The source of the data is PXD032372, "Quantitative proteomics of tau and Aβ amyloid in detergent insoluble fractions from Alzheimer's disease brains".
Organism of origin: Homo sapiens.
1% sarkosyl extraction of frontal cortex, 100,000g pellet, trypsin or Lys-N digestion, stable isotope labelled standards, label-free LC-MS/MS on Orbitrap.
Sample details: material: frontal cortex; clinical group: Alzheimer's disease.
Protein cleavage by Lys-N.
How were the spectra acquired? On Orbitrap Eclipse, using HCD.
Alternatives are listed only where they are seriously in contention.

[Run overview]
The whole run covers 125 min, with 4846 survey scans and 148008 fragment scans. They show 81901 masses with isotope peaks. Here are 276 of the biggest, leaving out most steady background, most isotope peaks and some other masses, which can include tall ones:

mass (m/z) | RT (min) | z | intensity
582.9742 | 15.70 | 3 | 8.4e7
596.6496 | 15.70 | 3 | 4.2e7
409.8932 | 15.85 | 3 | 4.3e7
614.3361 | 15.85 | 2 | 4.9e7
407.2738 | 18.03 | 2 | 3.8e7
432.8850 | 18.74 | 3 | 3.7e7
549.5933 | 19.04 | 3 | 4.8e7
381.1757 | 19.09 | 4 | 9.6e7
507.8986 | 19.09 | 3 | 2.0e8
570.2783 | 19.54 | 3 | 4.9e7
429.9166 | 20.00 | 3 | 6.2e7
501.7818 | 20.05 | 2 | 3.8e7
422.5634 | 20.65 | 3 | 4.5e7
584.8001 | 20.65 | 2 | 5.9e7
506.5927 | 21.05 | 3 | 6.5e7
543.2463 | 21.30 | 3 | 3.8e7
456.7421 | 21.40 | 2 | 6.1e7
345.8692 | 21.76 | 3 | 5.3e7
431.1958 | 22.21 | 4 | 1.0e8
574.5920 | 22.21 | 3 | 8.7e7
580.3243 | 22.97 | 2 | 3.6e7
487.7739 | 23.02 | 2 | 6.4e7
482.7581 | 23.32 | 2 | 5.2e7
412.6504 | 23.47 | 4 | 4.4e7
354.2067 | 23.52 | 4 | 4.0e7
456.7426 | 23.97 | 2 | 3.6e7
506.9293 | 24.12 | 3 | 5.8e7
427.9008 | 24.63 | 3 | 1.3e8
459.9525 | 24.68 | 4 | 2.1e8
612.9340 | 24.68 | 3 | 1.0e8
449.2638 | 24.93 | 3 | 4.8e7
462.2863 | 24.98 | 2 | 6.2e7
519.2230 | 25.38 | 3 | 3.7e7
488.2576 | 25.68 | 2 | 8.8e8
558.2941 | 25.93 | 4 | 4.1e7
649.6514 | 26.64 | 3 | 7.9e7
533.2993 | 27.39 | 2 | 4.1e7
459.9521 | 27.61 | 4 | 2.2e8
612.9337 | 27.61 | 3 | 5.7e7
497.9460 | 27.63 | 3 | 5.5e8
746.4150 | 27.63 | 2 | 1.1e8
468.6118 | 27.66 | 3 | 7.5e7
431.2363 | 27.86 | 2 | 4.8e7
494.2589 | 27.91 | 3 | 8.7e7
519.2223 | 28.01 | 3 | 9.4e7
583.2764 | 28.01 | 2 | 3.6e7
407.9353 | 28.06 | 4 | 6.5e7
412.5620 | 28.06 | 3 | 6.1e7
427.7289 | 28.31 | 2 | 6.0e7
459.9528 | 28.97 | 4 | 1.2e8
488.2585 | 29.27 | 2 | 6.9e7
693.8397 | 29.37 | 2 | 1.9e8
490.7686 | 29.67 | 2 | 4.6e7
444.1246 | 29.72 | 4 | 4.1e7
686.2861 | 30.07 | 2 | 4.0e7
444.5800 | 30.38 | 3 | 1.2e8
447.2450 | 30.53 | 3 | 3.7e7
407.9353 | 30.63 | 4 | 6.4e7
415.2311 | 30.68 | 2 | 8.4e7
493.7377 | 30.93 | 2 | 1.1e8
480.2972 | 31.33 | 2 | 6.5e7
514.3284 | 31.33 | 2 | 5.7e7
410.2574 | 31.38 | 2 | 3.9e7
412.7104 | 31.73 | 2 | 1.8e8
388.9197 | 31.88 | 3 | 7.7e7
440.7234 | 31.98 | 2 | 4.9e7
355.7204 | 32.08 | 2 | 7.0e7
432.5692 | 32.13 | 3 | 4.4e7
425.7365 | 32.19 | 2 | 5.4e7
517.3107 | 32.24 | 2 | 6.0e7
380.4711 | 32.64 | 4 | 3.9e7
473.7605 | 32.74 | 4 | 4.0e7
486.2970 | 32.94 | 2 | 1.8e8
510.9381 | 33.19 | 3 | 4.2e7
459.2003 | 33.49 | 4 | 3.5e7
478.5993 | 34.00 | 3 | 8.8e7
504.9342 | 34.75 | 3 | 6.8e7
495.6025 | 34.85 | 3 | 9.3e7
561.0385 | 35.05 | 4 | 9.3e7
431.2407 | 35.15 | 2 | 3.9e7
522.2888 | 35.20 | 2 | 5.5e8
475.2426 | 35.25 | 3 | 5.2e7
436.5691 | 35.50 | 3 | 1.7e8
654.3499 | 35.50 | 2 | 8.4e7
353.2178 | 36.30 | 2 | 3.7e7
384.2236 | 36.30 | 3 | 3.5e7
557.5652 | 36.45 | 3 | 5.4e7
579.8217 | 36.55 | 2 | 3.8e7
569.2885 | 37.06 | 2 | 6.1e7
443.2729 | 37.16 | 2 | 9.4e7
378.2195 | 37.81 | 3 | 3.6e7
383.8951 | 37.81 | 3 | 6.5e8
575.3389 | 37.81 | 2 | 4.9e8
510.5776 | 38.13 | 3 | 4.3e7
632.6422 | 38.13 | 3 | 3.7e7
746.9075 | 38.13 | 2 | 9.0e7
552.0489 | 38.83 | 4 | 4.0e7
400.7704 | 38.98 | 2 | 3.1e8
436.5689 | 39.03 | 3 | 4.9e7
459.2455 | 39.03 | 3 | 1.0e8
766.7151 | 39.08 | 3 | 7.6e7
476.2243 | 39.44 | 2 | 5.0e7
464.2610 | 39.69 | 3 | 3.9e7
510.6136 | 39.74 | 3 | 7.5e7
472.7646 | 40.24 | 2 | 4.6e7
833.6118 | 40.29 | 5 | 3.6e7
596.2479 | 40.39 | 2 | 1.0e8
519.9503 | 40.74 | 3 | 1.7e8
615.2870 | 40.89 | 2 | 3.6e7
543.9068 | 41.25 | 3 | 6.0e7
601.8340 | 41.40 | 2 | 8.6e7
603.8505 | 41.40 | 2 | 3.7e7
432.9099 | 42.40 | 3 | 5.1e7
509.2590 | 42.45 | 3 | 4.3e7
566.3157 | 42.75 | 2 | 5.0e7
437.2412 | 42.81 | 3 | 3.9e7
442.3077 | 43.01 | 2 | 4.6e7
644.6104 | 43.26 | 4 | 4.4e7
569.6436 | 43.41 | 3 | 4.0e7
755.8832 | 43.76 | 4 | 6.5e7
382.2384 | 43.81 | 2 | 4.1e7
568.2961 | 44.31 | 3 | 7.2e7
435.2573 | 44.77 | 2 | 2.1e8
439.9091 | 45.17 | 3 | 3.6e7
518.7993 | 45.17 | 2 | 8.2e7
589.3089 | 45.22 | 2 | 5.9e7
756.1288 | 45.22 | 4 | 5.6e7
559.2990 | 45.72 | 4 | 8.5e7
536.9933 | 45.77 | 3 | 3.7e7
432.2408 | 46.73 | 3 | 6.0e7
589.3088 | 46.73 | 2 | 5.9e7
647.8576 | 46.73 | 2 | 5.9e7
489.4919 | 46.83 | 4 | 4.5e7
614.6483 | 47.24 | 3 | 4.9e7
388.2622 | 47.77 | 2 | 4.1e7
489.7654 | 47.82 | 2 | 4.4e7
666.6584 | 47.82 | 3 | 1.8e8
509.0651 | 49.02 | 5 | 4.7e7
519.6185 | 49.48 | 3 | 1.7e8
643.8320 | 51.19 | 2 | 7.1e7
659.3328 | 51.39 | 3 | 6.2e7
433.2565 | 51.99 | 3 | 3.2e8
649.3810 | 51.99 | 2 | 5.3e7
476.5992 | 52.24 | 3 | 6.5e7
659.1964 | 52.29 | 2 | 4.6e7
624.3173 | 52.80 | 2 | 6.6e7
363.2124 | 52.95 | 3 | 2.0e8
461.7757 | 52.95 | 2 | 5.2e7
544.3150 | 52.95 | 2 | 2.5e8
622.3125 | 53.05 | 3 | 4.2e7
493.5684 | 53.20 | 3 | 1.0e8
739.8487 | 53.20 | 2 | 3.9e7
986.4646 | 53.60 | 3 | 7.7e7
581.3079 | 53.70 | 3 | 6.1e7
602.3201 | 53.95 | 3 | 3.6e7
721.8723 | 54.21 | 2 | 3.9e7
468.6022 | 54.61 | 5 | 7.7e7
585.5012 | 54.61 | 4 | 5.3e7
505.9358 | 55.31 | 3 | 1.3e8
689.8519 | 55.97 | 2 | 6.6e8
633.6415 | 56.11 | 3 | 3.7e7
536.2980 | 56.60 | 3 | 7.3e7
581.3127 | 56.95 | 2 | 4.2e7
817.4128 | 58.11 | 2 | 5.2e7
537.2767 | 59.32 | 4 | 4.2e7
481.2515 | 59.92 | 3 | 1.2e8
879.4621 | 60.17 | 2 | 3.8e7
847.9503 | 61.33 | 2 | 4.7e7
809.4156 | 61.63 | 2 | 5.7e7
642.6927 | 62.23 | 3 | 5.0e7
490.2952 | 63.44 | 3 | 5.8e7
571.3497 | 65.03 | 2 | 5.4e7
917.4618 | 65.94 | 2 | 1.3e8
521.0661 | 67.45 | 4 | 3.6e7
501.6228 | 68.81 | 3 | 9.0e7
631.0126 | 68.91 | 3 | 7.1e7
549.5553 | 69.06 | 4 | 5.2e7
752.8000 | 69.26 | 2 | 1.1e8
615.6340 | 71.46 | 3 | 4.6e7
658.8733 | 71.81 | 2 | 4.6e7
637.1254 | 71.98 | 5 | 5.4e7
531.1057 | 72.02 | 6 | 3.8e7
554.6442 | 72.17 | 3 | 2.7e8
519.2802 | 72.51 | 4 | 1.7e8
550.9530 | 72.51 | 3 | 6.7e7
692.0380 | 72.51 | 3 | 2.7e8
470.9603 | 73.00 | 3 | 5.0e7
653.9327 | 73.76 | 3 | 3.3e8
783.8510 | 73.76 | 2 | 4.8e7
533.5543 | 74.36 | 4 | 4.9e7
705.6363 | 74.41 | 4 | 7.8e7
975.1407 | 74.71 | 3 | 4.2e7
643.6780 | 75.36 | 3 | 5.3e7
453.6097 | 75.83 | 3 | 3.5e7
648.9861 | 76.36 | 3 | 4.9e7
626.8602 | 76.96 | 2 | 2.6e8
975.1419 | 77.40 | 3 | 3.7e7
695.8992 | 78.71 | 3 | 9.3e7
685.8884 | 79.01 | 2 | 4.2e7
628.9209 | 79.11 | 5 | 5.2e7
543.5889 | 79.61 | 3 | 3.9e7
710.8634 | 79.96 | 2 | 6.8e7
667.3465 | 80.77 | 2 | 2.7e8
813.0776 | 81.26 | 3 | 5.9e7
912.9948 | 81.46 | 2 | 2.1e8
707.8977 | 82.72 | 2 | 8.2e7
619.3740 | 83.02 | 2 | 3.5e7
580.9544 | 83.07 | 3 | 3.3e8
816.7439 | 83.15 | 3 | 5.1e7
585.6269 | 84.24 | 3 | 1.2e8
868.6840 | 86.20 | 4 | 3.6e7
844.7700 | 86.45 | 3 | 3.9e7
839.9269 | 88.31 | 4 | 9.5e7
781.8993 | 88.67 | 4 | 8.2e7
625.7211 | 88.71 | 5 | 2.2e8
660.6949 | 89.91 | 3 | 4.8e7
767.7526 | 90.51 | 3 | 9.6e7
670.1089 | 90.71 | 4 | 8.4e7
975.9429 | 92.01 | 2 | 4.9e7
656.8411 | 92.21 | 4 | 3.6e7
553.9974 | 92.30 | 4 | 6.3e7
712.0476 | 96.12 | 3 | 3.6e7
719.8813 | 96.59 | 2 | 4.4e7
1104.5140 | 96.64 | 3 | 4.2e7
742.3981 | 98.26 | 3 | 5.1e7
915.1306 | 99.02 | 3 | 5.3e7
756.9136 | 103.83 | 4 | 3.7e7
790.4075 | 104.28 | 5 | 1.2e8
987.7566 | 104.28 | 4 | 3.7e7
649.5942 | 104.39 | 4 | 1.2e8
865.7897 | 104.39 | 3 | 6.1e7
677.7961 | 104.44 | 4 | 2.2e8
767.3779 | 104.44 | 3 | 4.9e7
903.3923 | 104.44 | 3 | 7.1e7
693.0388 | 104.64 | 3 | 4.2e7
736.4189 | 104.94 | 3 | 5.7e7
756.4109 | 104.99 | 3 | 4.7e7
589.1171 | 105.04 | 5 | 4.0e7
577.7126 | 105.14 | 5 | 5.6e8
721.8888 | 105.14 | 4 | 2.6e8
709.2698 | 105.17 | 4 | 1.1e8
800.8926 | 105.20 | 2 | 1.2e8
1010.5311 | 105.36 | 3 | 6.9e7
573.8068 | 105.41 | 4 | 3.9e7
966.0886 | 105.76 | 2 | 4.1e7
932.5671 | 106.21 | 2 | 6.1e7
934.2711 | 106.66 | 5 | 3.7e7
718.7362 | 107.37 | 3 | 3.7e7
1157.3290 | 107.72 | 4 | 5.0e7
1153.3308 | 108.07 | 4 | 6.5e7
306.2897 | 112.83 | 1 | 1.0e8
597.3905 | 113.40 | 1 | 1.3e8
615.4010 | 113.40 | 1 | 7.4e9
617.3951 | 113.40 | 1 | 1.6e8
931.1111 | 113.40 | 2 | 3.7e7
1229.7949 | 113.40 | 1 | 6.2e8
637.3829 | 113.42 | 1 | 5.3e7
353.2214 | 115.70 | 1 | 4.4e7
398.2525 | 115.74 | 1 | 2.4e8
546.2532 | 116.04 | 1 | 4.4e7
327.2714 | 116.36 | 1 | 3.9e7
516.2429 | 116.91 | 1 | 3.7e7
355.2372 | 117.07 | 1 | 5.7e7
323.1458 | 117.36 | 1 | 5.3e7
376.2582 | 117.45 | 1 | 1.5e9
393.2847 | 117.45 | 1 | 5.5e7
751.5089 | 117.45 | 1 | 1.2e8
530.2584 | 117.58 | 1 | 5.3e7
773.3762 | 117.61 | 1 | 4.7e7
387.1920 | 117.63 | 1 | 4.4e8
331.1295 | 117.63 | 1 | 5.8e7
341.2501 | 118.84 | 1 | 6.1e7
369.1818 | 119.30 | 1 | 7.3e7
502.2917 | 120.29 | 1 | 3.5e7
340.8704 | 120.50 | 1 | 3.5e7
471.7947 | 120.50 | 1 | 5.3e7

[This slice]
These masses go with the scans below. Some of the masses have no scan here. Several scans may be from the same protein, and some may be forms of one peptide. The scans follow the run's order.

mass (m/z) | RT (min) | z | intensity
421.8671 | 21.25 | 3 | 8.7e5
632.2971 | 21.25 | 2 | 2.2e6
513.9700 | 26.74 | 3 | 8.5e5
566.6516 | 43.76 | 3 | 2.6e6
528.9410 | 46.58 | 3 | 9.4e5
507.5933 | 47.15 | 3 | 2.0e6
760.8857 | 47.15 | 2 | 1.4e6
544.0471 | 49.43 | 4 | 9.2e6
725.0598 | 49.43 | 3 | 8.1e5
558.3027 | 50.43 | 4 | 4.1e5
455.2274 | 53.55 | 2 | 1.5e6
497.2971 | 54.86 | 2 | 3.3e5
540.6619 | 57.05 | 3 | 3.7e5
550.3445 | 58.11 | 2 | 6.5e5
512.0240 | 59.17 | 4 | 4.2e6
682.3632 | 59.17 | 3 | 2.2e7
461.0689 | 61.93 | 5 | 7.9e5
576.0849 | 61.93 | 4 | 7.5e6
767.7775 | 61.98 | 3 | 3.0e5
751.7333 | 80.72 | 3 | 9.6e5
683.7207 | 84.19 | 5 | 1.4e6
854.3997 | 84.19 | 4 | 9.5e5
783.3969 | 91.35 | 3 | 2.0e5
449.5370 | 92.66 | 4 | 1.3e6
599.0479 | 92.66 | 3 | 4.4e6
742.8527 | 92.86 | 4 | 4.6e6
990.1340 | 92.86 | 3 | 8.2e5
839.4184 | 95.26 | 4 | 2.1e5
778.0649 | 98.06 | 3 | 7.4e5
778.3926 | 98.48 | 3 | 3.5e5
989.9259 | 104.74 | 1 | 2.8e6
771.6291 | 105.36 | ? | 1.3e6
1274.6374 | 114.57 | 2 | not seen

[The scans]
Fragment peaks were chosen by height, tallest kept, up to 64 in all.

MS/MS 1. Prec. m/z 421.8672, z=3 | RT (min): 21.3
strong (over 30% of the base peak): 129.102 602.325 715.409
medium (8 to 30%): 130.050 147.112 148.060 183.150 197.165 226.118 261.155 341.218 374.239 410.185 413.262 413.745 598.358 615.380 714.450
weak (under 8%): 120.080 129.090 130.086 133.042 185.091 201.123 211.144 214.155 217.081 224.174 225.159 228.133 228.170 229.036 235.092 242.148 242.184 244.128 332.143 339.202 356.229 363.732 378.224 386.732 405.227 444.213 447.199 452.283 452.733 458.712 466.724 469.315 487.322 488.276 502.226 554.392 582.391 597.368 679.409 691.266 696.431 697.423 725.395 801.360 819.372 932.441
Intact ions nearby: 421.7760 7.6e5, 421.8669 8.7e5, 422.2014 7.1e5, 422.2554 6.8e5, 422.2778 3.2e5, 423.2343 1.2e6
Putative peptide: KSAC(cam)KEDIPSE, strong
Ions assigned:
148.06 y1
235.09 y2
332.14 y3
447.20 b4
819.37 b7
410.19 b7(2+)
932.44 b8
466.72 b8(2+)
130.05 y1-H2O
217.08 y2-H2O
801.36 b7-H2O
133.04 immonium C(cam)

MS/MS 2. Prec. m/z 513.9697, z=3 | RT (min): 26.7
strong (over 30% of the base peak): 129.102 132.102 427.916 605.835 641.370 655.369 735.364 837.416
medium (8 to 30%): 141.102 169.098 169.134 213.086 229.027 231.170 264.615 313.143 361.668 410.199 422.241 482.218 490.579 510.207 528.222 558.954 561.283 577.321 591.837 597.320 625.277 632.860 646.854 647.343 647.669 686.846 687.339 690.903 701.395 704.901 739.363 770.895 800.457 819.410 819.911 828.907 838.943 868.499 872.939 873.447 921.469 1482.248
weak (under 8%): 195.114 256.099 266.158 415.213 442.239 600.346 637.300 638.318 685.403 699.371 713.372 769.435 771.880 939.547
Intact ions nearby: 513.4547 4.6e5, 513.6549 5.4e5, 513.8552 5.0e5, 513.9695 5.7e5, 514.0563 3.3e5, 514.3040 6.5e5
Putative peptide: KNQAVKERAQGVVL, strong
Ions assigned:
132.10 y1
231.17 y2
442.24 b4
577.32 b10(2+)
605.84 b11(2+)
655.37 b12(2+)
704.90 b13(2+)
597.32 b11-NH3(2+)
646.85 b12-NH3(2+)

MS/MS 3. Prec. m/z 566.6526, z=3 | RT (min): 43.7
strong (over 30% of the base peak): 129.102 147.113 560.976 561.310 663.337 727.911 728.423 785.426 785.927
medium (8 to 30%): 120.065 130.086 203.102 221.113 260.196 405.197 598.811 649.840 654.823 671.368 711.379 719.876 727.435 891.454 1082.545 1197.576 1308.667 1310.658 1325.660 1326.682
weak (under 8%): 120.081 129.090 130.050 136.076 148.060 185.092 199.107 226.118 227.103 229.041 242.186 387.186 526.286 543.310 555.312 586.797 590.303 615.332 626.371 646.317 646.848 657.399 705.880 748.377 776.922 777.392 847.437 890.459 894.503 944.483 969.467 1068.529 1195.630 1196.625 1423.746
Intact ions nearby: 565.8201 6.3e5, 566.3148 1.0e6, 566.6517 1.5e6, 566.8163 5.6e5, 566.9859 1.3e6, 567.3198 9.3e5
Putative peptide: KDIIRQPSEEEIIK, very strong
Ions assigned:
147.11 y1
260.20 y2
847.44 y7
944.48 y8
671.37 y11(2+)
727.91 y12(2+)
785.43 y13(2+)
1196.63 b10
598.81 b10(2+)
1325.66 b11
663.34 b11(2+)
719.88 b12(2+)
129.10 y1-H2O
130.09 y1-NH3
242.19 y2-H2O
776.92 y13-NH3(2+)
226.12 b2-H2O
227.10 b2-NH3
590.30 b10-NH3(2+)
654.82 b11-NH3(2+)
560.98 precursor-NH3(3+)
185.09 int(PS)
561.31 precursor-NH3(3+) 13C
785.93 y13(2+) 13C

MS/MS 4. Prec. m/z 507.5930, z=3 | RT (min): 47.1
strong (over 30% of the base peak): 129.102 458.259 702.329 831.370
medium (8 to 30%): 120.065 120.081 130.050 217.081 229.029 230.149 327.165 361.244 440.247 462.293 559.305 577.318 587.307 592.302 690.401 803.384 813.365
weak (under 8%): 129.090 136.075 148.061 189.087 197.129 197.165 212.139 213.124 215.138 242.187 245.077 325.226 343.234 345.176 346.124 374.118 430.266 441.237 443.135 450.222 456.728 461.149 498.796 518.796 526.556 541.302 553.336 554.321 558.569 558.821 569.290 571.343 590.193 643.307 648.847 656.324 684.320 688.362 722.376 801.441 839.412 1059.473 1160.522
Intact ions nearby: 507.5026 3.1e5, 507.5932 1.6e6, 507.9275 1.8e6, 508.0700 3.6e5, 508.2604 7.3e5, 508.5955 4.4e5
Putative peptide: KISEEDELDTKLT, very strong
Ions assigned:
120.07 y1
361.24 y3
462.29 y4
577.32 y5
690.40 y6
242.19 b2
458.26 b4
587.31 b5
702.33 b6
831.37 b7
1059.47 b9
1160.52 b10
215.14 y2-H2O
343.23 y3-H2O
559.31 y5-H2O
801.44 y7-H2O
440.25 b4-H2O
441.24 b4-NH3
569.29 b5-H2O
684.32 b6-H2O
813.37 b7-H2O
430.27 a4
189.09 int(SE-CO)
212.14 int(TK-H2O)
217.08 int(SE)
230.15 int(TK)
245.08 int(ED)
327.17 int(DTK-H2O)
345.18 int(DTK)
346.12 int(SEE)
374.12 int(EED)
461.15 int(SEED)

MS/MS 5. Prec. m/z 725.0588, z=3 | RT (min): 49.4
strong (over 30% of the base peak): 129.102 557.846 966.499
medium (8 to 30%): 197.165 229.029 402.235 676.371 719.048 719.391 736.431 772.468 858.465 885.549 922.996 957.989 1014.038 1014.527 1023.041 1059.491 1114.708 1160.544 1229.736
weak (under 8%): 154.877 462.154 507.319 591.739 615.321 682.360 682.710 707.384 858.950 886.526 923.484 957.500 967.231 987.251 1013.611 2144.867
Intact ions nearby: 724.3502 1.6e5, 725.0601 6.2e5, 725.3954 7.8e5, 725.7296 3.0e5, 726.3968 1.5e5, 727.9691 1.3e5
Compared with scan 4, this peptide measures about 652.40 Da heavier. Recurring here: scan 4's b9 and b10. Shifted by that mass: scan 4's y1 to 772.47 (y7 here), y4 to 1114.71 (y10 here), y5 to 1229.74 (y11 here).
Putative peptide: KISEEDELDTKLTRIPSAK, very strong
Ions assigned:
402.24 y4
772.47 y7
885.55 y8
507.32 y9(2+)
1114.71 y10
557.85 y10(2+)
1229.74 y11
736.43 y13(2+)
858.47 y15(2+)
923.00 y16(2+)
966.50 y17(2+)
1023.04 y18(2+)
682.36 y18(3+)
1059.49 b9
1160.54 b10
1014.04 b18(2+)
129.10 y1-H2O
957.50 y17-H2O(2+)
957.99 y17-NH3(2+)
1014.53 y18-NH3(2+)
719.05 precursor-H2O(3+)
719.39 precursor-NH3(3+)

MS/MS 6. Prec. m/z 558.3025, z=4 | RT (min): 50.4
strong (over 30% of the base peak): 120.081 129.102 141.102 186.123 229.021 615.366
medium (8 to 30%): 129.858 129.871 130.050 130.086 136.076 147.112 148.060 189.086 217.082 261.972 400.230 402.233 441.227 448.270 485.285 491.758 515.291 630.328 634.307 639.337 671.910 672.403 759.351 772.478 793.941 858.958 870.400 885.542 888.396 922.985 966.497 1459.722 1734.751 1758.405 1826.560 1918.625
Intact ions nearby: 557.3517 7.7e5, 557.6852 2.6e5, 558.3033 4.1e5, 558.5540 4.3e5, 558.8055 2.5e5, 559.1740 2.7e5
Relative to scan 5, this peptide measures about 57.03 Da heavier. The peaks in common include that scan's y4, y7, y8, y16(2+) and y17(2+).
Putative peptide: K(cam)ISEEDELDTKLTRIPSAK, weak; else (cam)-KISEEDELDTKLTRIPSAK, very weak
Ions assigned (first sequence):
147.11 y1
402.23 y4
772.48 y7
885.54 y8
615.37 y11(2+)
671.91 y12(2+)
448.27 y12(3+)
793.94 y14(2+)
922.99 y16(2+)
966.50 y17(2+)
515.29 b4
759.35 b6
888.40 b7
129.10 y1-H2O
130.09 y1-NH3
141.10 b2-H2O(2+)
870.40 b7-H2O
189.09 int(SE-CO)
217.08 int(SE)

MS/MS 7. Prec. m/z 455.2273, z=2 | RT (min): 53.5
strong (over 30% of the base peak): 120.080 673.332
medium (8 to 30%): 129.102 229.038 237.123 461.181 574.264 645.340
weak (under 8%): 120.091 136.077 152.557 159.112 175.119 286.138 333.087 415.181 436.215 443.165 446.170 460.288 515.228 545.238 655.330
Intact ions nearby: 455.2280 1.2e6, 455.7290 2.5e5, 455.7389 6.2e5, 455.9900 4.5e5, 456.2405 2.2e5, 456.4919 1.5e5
Putative peptide: KC(cam)GDLVFA, strong
Ions assigned:
237.12 y2
461.18 b4
574.26 b5
673.33 b6
443.17 b4-H2O
655.33 b6-H2O
645.34 a6
286.14 int(GDL)
333.09 int(C(cam)GD)
446.17 int(C(cam)GDL)
120.08 immonium F

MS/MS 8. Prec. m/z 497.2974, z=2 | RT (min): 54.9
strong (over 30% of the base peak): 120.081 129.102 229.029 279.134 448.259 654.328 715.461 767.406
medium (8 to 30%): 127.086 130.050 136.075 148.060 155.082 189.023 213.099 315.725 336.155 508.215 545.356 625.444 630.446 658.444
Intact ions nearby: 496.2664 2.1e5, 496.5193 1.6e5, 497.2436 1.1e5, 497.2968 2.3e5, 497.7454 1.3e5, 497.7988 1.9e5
Putative peptide: KRLFLGPY, moderate
Ions assigned:
279.13 y2
336.16 y3
545.36 b4
658.44 b5
715.46 b6
630.45 a5
120.08 immonium F
136.08 immonium Y

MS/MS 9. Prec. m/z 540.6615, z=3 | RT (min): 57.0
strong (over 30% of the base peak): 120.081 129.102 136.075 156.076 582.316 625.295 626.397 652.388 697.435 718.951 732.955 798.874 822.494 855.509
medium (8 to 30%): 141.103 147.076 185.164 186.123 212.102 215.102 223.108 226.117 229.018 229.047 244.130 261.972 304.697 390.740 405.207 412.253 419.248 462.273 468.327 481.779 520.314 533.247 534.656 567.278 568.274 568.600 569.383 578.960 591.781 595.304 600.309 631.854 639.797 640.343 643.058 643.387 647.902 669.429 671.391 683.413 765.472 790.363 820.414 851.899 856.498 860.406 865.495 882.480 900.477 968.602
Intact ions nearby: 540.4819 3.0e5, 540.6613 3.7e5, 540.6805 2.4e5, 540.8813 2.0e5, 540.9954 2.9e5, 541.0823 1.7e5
Putative peptide: RVLVTGATGLLGRAVH, very strong
Ions assigned:
156.08 y1
652.39 y6
765.47 y7
822.49 y8
462.27 y9(2+)
468.33 b4
569.38 b5
626.40 b6
697.44 b7
855.51 b9
647.90 b13(2+)
683.41 b14(2+)
732.96 b15(2+)
120.08 b2-NH3(2+)
304.70 b6-H2O(2+)
390.74 b8-H2O(2+)
419.25 b9-H2O(2+)
534.66 precursor-H2O(3+)

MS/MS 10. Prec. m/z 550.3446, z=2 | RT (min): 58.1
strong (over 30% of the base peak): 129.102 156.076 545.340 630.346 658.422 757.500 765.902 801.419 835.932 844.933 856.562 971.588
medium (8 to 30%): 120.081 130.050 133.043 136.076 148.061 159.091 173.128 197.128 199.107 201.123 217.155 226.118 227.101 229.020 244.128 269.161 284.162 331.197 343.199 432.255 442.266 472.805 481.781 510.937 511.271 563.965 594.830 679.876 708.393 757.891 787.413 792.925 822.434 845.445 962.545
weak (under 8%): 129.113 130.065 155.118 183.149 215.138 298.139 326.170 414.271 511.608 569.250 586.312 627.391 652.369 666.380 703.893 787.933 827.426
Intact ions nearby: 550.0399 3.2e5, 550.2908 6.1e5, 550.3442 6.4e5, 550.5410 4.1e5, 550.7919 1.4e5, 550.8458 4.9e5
Putative peptide: KDVVILGRSL, very strong
Ions assigned:
432.26 y4
545.34 y5
658.42 y6
757.50 y7
856.56 y8
971.59 y9
244.13 b2
343.20 b3
442.27 b4
201.12 y2-H2O
226.12 b2-H2O
227.10 b2-NH3
326.17 b3-NH3
414.27 a4
129.11 immonium R

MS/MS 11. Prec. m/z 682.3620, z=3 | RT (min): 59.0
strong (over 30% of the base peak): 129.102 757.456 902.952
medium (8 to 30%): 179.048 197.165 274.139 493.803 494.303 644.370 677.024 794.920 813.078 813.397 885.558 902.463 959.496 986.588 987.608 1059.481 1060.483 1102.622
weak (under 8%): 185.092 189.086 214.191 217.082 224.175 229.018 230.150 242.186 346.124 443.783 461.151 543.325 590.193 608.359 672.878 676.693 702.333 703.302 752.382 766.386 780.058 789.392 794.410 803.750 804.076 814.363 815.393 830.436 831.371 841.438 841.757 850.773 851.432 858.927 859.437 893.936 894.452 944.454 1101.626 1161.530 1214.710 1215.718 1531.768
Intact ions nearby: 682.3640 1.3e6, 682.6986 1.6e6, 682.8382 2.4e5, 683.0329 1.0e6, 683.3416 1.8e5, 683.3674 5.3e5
Against scan 5, this peptide measures about 128.09 Da lighter. Shared peaks include that scan's b9. Moved by the same mass, divided by the ion's charge: that scan's y4 to 274.14 (y3 here), y7 to 644.37 (y6 here), y8 to 757.46 (y7 here), y10(2+) to 493.80 (y9(2+) here), y11 to 1101.63 (y10 here).
Putative peptide: KISEEDELDTKLTRIPSA, very strong
Ions assigned:
274.14 y3
543.33 y5
644.37 y6
757.46 y7
885.56 y8
986.59 y9
493.80 y9(2+)
1101.63 y10
1214.71 y11
794.41 y14(2+)
858.93 y15(2+)
242.19 b2
702.33 b6
831.37 b7
944.45 b8
1059.48 b9
893.94 y16-NH3(2+)
224.18 b2-H2O
214.19 a2
676.69 precursor-NH3(3+)
346.12 int(SEE)
461.15 int(SEED)
859.44 y15(2+) 13C
1060.48 b9 13C
1215.72 y11 13C

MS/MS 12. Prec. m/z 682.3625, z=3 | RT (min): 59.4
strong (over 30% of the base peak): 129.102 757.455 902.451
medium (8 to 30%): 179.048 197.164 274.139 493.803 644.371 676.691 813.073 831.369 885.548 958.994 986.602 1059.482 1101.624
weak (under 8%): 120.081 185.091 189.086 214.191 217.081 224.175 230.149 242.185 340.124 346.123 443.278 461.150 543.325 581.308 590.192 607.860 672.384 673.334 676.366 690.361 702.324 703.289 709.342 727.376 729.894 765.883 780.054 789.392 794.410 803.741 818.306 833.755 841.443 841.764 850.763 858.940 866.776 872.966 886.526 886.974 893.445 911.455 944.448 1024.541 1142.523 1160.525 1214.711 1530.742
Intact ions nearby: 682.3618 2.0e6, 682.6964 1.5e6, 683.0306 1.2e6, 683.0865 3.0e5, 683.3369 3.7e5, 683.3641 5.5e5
Same precursor as scan 11 and at about the same time. Shared peaks include scan 11's y7, y8, y9, y9(2+), y10, y11, y14(2+) and y15(2+).
Putative peptide: KISEEDELDTKLTRIPSA, very strong
Ions assigned:
274.14 y3
543.33 y5
644.37 y6
757.46 y7
885.55 y8
443.28 y8(2+)
986.60 y9
493.80 y9(2+)
1101.62 y10
1214.71 y11
607.86 y11(2+)
672.38 y12(2+)
729.89 y13(2+)
794.41 y14(2+)
858.94 y15(2+)
902.45 y16(2+)
958.99 y17(2+)
242.19 b2
702.32 b6
831.37 b7
944.45 b8
1059.48 b9
1160.53 b10
893.45 y16-H2O(2+)
224.18 b2-H2O
1142.52 b10-H2O
214.19 a2
676.37 precursor-H2O(3+)
676.69 precursor-NH3(3+)
185.09 int(PS)
189.09 int(SE-CO)
217.08 int(SE)
230.15 int(TK)
346.12 int(SEE)
461.15 int(SEED)

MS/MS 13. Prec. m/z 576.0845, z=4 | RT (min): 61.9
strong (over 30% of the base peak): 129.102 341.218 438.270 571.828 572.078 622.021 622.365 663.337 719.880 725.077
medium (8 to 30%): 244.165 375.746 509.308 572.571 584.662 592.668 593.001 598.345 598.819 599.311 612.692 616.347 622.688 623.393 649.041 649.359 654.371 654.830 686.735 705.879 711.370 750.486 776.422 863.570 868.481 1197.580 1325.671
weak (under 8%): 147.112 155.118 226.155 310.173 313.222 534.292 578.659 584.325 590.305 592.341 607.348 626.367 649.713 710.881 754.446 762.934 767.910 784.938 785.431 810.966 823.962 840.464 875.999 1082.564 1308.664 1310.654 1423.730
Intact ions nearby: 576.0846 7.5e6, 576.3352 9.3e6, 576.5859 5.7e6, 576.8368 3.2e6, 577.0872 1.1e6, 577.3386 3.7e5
Against scan 3, the neutral mass is about 603.37 Da heavier. Recurring here: scan 3's b10(2+), b11, b11(2+), b12(2+) and y1. Shifted by that mass: that scan's y2 to 863.57 (y8 here).
Putative peptide: KDIIRQPSEEEIIKLAPPPK, very strong
Ions assigned:
147.11 y1
244.17 y2
341.22 y3
438.27 y4
509.31 y5
750.49 y7
375.75 y7(2+)
863.57 y8
649.04 y17(3+)
725.08 y19(3+)
534.29 b9(2+)
598.82 b10(2+)
1325.67 b11
663.34 b11(2+)
719.88 b12(2+)
776.42 b13(2+)
840.46 b14(2+)
598.35 b15(3+)
622.02 b16(3+)
654.37 b17(3+)
129.10 y1-H2O
226.16 y2-H2O
590.31 b10-NH3(2+)
654.83 b11-NH3(2+)
711.37 b12-NH3(2+)
767.91 b13-NH3(2+)
571.83 precursor-NH3(4+)
313.22 int(KLA)
572.08 precursor-NH3(4+) 13C

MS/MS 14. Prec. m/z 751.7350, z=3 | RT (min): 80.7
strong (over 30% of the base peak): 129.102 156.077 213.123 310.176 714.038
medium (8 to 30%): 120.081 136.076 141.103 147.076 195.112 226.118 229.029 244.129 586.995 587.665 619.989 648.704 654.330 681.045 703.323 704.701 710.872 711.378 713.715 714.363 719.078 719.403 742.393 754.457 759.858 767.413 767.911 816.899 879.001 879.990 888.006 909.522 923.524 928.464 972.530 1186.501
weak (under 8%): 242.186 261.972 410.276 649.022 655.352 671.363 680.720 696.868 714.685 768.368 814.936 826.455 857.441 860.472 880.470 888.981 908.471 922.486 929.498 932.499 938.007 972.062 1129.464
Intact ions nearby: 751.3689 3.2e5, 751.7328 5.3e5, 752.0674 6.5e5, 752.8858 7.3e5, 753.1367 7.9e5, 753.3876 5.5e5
Putative peptide: KDIIRQPS(ph)EEEIIKLAPPP, strong
Ions assigned:
213.12 y2
310.18 y3
244.13 b2
754.46 b6
703.32 b11(2+)
759.86 b12(2+)
195.11 y2-H2O
226.12 b2-H2O
654.33 b11-H3PO4(2+)
710.87 b12-H3PO4(2+)
767.41 b13-H3PO4(2+)
888.01 b15-H3PO4(2+)
923.52 b16-H3PO4(2+)
719.08 precursor-H3PO4(3+)
410.28 int(KLAP)
711.38 b12-H3PO4(2+) 13C
767.91 b13-H3PO4(2+) 13C

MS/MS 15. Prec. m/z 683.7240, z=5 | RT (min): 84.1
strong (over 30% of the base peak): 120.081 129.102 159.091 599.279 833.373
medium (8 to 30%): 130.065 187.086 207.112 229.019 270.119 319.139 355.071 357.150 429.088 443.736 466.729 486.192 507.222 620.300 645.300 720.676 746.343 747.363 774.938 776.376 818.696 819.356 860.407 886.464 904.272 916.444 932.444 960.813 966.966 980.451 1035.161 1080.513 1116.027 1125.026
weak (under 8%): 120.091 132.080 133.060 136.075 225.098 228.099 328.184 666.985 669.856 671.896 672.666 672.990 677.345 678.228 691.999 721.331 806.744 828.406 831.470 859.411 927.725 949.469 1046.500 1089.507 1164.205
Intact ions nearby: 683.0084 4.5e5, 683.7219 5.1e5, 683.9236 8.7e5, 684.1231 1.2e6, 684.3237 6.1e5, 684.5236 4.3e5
Relative to scan 1, this peptide measures about 2151.00 Da heavier. The peaks in common include that scan's b7, b8 and b8(2+).
Putative peptide: KSAC(cam)KEDIPSEKSEEITTGSAWFSFLESHN, strong
Ions assigned:
133.06 y1
270.12 y2
357.15 y3
486.19 y4
599.28 y5
746.34 y6
833.37 y7
980.45 y8
819.36 b7
932.44 b8
466.73 b8(2+)
916.44 b16(2+)
966.97 b17(2+)
1089.51 b20(2+)
1125.03 b21(2+)
1080.51 b20-H2O(2+)
1116.03 b21-H2O(2+)
225.10 int(SH)
120.08 immonium F
159.09 immonium W

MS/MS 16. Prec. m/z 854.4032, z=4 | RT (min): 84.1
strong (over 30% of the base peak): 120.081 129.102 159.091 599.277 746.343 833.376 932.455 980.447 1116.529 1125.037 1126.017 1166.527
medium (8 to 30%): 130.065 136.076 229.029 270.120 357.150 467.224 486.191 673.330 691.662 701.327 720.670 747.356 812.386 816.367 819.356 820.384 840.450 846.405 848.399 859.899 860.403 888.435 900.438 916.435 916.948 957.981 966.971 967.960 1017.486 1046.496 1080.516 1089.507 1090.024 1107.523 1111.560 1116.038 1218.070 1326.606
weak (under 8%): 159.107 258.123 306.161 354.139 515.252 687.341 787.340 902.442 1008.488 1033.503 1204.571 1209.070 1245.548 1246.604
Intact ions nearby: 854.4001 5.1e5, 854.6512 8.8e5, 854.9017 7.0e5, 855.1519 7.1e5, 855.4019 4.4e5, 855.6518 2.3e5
The same neutral mass as scan 15, at another charge and at about the same time. The peaks in common include that scan's b21(2+), y2, y3, y4, y5, y6, y7 and y8.
Putative peptide: KSAC(cam)KEDIPSEKSEEITTGSAWFSFLESHN, very strong
Ions assigned:
270.12 y2
357.15 y3
486.19 y4
599.28 y5
746.34 y6
833.38 y7
980.45 y8
1166.53 y9
819.36 b7
932.46 b8
515.25 b9(2+)
1116.53 b10
687.34 b12(2+)
859.90 b15(2+)
916.44 b16(2+)
966.97 b17(2+)
1017.49 b18(2+)
1089.51 b20(2+)
1125.04 b21(2+)
1218.07 b22(2+)
812.39 b22(3+)
816.37 y7-NH3
1008.49 b18-H2O(2+)
1080.52 b20-H2O(2+)
1116.04 b21-H2O(2+)
1209.07 b22-H2O(2+)
1326.61 b24-NH3(2+)
258.12 int(AW)
354.14 int(ESH)
467.22 int(LESH)
120.08 immonium F
159.09 immonium W
860.40 b15(2+) 13C

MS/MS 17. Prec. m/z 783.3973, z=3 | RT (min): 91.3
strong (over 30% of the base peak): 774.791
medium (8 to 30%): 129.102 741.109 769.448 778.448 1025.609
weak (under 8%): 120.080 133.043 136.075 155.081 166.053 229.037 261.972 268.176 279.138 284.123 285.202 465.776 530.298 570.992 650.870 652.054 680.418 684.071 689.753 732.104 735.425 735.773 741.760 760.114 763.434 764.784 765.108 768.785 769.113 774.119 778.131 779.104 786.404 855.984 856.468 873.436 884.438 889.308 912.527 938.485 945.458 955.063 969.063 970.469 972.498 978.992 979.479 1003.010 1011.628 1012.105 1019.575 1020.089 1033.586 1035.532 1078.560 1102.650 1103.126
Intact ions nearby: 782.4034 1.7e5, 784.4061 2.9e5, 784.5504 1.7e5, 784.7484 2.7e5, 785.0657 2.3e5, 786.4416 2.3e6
Putative peptide: KSSEIEQAVQSLDRNGVDLLM(ox), strong
Ions assigned:
166.05 y1
279.14 y2
873.44 b8
972.50 b9
786.40 b14(2+)
978.99 b18(2+)
1035.53 b19(2+)
970.47 b18-NH3(2+)

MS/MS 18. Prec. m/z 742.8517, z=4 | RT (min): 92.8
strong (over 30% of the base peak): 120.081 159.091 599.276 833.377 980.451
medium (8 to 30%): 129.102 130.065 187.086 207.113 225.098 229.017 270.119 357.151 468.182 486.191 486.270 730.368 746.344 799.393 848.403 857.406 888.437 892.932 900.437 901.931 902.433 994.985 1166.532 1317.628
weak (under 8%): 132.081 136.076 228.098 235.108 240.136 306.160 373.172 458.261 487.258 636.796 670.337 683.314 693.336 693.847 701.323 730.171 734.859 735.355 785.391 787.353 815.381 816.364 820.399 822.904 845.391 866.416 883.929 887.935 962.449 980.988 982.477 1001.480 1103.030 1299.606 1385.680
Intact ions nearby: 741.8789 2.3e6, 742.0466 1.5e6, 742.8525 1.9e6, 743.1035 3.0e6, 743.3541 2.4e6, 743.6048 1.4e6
Relative to scan 15, this peptide measures about 446.21 Da lighter. The peaks in common include scan 15's y2, y3, y4, y5, y6, y7 and y8. Moved by the same mass, divided by the ion's charge: that scan's b16(2+) to 693.34 (b12(2+) here), b20(2+) to 866.42 (b16(2+) here), b21(2+) to 901.93 (b17(2+) here).
Putative peptide: KEDIPSEKSEEITTGSAWFSFLESHN, very strong
Ions assigned:
270.12 y2
357.15 y3
486.19 y4
599.28 y5
746.34 y6
833.38 y7
980.45 y8
1166.53 y9
373.17 b3
187.09 b3(2+)
670.34 b6
799.39 b7
636.80 b11(2+)
1385.68 b12
693.34 b12(2+)
822.90 b15(2+)
866.42 b16(2+)
901.93 b17(2+)
994.99 b18(2+)
900.44 b24(3+)
468.18 y4-H2O
815.38 y7-H2O
816.36 y7-NH3
962.45 y8-H2O
240.14 b2-H2O
734.86 b13-H2O(2+)
735.36 b13-NH3(2+)
785.39 b14-H2O(2+)
857.41 b16-H2O(2+)
892.93 b17-H2O(2+)
1103.03 b20-H2O(2+)
207.11 int(FS-CO)
225.10 int(SH)
235.11 int(FS)
120.08 immonium F
159.09 immonium W
902.43 b17(2+) 13C

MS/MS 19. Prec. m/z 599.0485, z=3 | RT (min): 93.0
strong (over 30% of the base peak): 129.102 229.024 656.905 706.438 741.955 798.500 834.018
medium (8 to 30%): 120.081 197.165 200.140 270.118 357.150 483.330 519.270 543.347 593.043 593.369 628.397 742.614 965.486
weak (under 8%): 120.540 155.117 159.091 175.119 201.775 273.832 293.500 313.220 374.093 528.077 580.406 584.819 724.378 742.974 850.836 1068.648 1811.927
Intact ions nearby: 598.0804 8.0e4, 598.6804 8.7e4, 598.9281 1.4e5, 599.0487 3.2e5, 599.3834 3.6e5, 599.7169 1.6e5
Putative peptide: KALAVGGLGSIIRVLTAR, strong
Ions assigned:
175.12 y1
543.35 y10(2+)
628.40 y12(2+)
656.91 y13(2+)
706.44 y14(2+)
741.96 y15(2+)
798.50 y16(2+)
834.02 y17(2+)
200.14 b2
313.22 b3
483.33 b5
1068.65 y10-NH3
593.04 precursor-H2O(3+)
593.37 precursor-NH3(3+)

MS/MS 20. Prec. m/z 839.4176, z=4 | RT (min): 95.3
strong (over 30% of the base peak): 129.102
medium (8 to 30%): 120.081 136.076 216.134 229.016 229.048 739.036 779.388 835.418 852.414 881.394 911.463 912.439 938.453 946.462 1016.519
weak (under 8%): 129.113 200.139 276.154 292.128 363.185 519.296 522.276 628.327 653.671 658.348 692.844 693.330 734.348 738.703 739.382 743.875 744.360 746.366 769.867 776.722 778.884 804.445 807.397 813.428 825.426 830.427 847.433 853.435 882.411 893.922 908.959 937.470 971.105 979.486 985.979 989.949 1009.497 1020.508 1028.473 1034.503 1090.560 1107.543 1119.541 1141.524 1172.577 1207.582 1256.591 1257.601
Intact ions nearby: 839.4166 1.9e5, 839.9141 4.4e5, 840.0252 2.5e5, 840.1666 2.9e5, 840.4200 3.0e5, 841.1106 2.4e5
Putative peptide: KYQVFFFGTHETAFLGPKDLFPYEESKE, very strong
Ions assigned:
276.15 y2
363.19 y3
881.39 y7
1028.47 y8
1141.52 y9
1256.59 y10
769.87 y13(2+)
746.37 y19(3+)
807.40 y27(4+)
519.30 b4
813.43 b6
628.33 b10(2+)
692.84 b11(2+)
778.88 b13(2+)
852.41 b14(2+)
908.96 b15(2+)
937.47 b16(2+)
985.98 b17(2+)
1107.54 b19(2+)
738.70 b19(3+)
825.43 b21(3+)
734.35 b12-H2O(2+)
522.28 int(QVFF)
120.08 immonium F
136.08 immonium Y
739.04 b19(3+) 13C
779.39 b13(2+) 13C
1257.60 y10 13C

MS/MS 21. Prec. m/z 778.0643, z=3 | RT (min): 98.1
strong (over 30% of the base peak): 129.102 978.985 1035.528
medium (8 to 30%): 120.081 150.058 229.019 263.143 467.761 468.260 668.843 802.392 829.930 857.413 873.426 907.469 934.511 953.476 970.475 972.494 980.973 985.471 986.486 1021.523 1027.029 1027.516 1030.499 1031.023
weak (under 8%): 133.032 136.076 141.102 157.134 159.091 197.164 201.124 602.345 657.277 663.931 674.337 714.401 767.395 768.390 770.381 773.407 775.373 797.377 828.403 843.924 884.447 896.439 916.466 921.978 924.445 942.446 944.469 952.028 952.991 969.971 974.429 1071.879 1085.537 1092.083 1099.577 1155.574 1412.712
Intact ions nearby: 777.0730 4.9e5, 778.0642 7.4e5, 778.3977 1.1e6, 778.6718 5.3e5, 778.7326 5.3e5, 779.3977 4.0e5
Compared with scan 17, the neutral mass is about 16.00 Da lighter. Shared peaks include that scan's b8, b9, b18(2+) and b19(2+). Moved by the same mass: scan 17's y1 to 150.06, y2 to 263.14.
Putative peptide: KSSEIEQAVQSLDRNGVDLLM, strong
Ions assigned:
150.06 y1
263.14 y2
829.93 y15(2+)
674.34 b6
802.39 b7
873.43 b8
972.49 b9
978.99 b18(2+)
1035.53 b19(2+)
969.97 b18-H2O(2+)
970.48 b18-NH3(2+)

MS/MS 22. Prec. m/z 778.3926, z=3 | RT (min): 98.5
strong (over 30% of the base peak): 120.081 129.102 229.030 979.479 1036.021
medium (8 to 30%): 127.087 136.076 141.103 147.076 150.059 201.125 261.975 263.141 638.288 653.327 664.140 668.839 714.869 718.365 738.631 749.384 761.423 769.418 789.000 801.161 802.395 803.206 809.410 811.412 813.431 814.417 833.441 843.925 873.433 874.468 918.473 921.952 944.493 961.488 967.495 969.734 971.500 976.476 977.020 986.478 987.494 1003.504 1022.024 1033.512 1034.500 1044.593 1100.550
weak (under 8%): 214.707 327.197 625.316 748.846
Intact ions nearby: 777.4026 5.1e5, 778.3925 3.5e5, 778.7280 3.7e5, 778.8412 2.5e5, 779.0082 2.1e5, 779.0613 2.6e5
Compared with scan 21, this peptide measures about 0.98 Da heavier. The peaks in common include scan 21's b7, b8, y1 and y2. Shifted by that mass, divided by the ion's charge: scan 21's b18(2+) to 979.48, b19(2+) to 1036.02.
Putative peptide: KSSEIEQAVQSLDRN(deam)GVDLLM, very strong
Ions assigned:
150.06 y1
263.14 y2
918.47 y8
802.40 b7
873.43 b8
1100.55 b10
843.93 b15(2+)
979.48 b18(2+)
1036.02 b19(2+)

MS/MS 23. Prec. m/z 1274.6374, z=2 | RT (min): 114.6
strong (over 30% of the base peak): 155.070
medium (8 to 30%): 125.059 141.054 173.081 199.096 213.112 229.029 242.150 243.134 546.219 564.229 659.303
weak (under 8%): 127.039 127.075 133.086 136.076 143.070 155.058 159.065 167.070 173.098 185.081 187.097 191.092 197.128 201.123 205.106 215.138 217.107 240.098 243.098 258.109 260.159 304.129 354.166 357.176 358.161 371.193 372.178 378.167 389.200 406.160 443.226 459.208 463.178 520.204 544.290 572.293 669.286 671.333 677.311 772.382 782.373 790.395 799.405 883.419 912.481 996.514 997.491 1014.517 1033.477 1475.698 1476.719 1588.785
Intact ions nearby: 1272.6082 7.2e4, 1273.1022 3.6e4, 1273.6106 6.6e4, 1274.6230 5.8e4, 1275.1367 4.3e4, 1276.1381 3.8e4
Putative peptide: (ac)-AEYGTLLQDLTNNITLEDLEQL, very strong
Ions assigned:
260.16 y2
389.20 y3
243.10 b2
406.16 b3
463.18 b4
564.23 b5
677.31 b6
790.40 b7
1033.48 b9
1475.70 b13
1588.79 b14
242.15 y2-H2O
243.13 y2-NH3
371.19 y3-H2O
372.18 y3-NH3
546.22 b5-H2O
659.30 b6-H2O
772.38 b7-H2O
378.17 a3
357.18 int(LQD)
358.16 int(LED)
443.23 int(LTNN)
459.21 int(TLED)
136.08 immonium Y

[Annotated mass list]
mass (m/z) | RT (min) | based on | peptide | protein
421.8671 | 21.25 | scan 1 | KSAC(cam)KEDIPSE | PEA15
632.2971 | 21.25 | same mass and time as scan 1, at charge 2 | KSAC(cam)KEDIPSE | PEA15
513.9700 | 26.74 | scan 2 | KNQAVKERAQGVVL | ARPC5L
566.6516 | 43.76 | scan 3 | KDIIRQPSEEEIIK | PEA15
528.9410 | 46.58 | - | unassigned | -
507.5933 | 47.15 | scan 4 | KISEEDELDTKLT | PEA15
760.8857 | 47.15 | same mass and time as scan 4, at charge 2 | KISEEDELDTKLT | PEA15
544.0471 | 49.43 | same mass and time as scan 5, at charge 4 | KISEEDELDTKLTRIPSAK | PEA15
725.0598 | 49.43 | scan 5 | KISEEDELDTKLTRIPSAK | PEA15
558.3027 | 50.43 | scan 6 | K(cam)ISEEDELDTKLTRIPSAK (site uncertain) | PEA15
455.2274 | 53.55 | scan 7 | KC(cam)GDLVFA | HDGF
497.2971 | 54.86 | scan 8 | KRLFLGPY (uncertain) | OGA, if the peptide is right
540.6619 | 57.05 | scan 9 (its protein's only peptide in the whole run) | RVLVTGATGLLGRAVH | MAT2B (rests on one peptide)
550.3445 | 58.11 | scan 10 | KDVVILGRSL | OGA
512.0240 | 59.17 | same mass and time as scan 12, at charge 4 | KISEEDELDTKLTRIPSA | PEA15
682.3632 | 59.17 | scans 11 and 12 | KISEEDELDTKLTRIPSA | PEA15
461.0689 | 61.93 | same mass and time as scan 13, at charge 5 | KDIIRQPSEEEIIKLAPPPK | PEA15
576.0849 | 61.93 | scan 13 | KDIIRQPSEEEIIKLAPPPK | PEA15
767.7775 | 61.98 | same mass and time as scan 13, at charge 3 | KDIIRQPSEEEIIKLAPPPK | PEA15
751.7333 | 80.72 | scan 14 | KDIIRQPS(ph)EEEIIKLAPPP | PEA15
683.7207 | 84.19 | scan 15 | KSAC(cam)KEDIPSEKSEEITTGSAWFSFLESHN | PEA15
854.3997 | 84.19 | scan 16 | KSAC(cam)KEDIPSEKSEEITTGSAWFSFLESHN | PEA15
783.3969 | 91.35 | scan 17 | KSSEIEQAVQSLDRNGVDLLM(ox) | ARPC5L
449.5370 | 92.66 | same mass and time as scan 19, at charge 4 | KALAVGGLGSIIRVLTAR | ARPC5L
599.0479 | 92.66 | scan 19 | KALAVGGLGSIIRVLTAR | ARPC5L
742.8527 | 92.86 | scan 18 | KEDIPSEKSEEITTGSAWFSFLESHN | PEA15
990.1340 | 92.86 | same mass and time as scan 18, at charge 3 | KEDIPSEKSEEITTGSAWFSFLESHN | PEA15
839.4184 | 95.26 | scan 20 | KYQVFFFGTHETAFLGPKDLFPYEESKE | HDGF
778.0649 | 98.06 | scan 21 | KSSEIEQAVQSLDRNGVDLLM | ARPC5L
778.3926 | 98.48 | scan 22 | KSSEIEQAVQSLDRN(deam)GVDLLM | ARPC5L
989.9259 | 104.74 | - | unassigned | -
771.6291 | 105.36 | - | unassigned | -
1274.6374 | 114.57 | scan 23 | (ac)-AEYGTLLQDLTNNITLEDLEQL | PEA15

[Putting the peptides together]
- Scans 1, 3, 4, 5, 6, 11, 12, 13, 14, 15, 16, 18 and 23: 10 peptides of Astrocytic phosphoprotein PEA-15 (PEA15, Q15121). These scans cover residues 2-53, 88-106 and 109-128 of its 130 residues.
- Scans 2, 17, 19, 21 and 22: 3 peptides of Actin-related protein 2/3 complex subunit 5-like protein (ARPC5L, Q9BPX5). These scans cover residues 69-82, 89-109 and 133-150 of its 153 residues.
- Scans 7 and 20: 2 peptides of Hepatoma-derived growth factor (HDGF, P51858). These scans cover residues 11-18 and 44-71 of its 240 residues.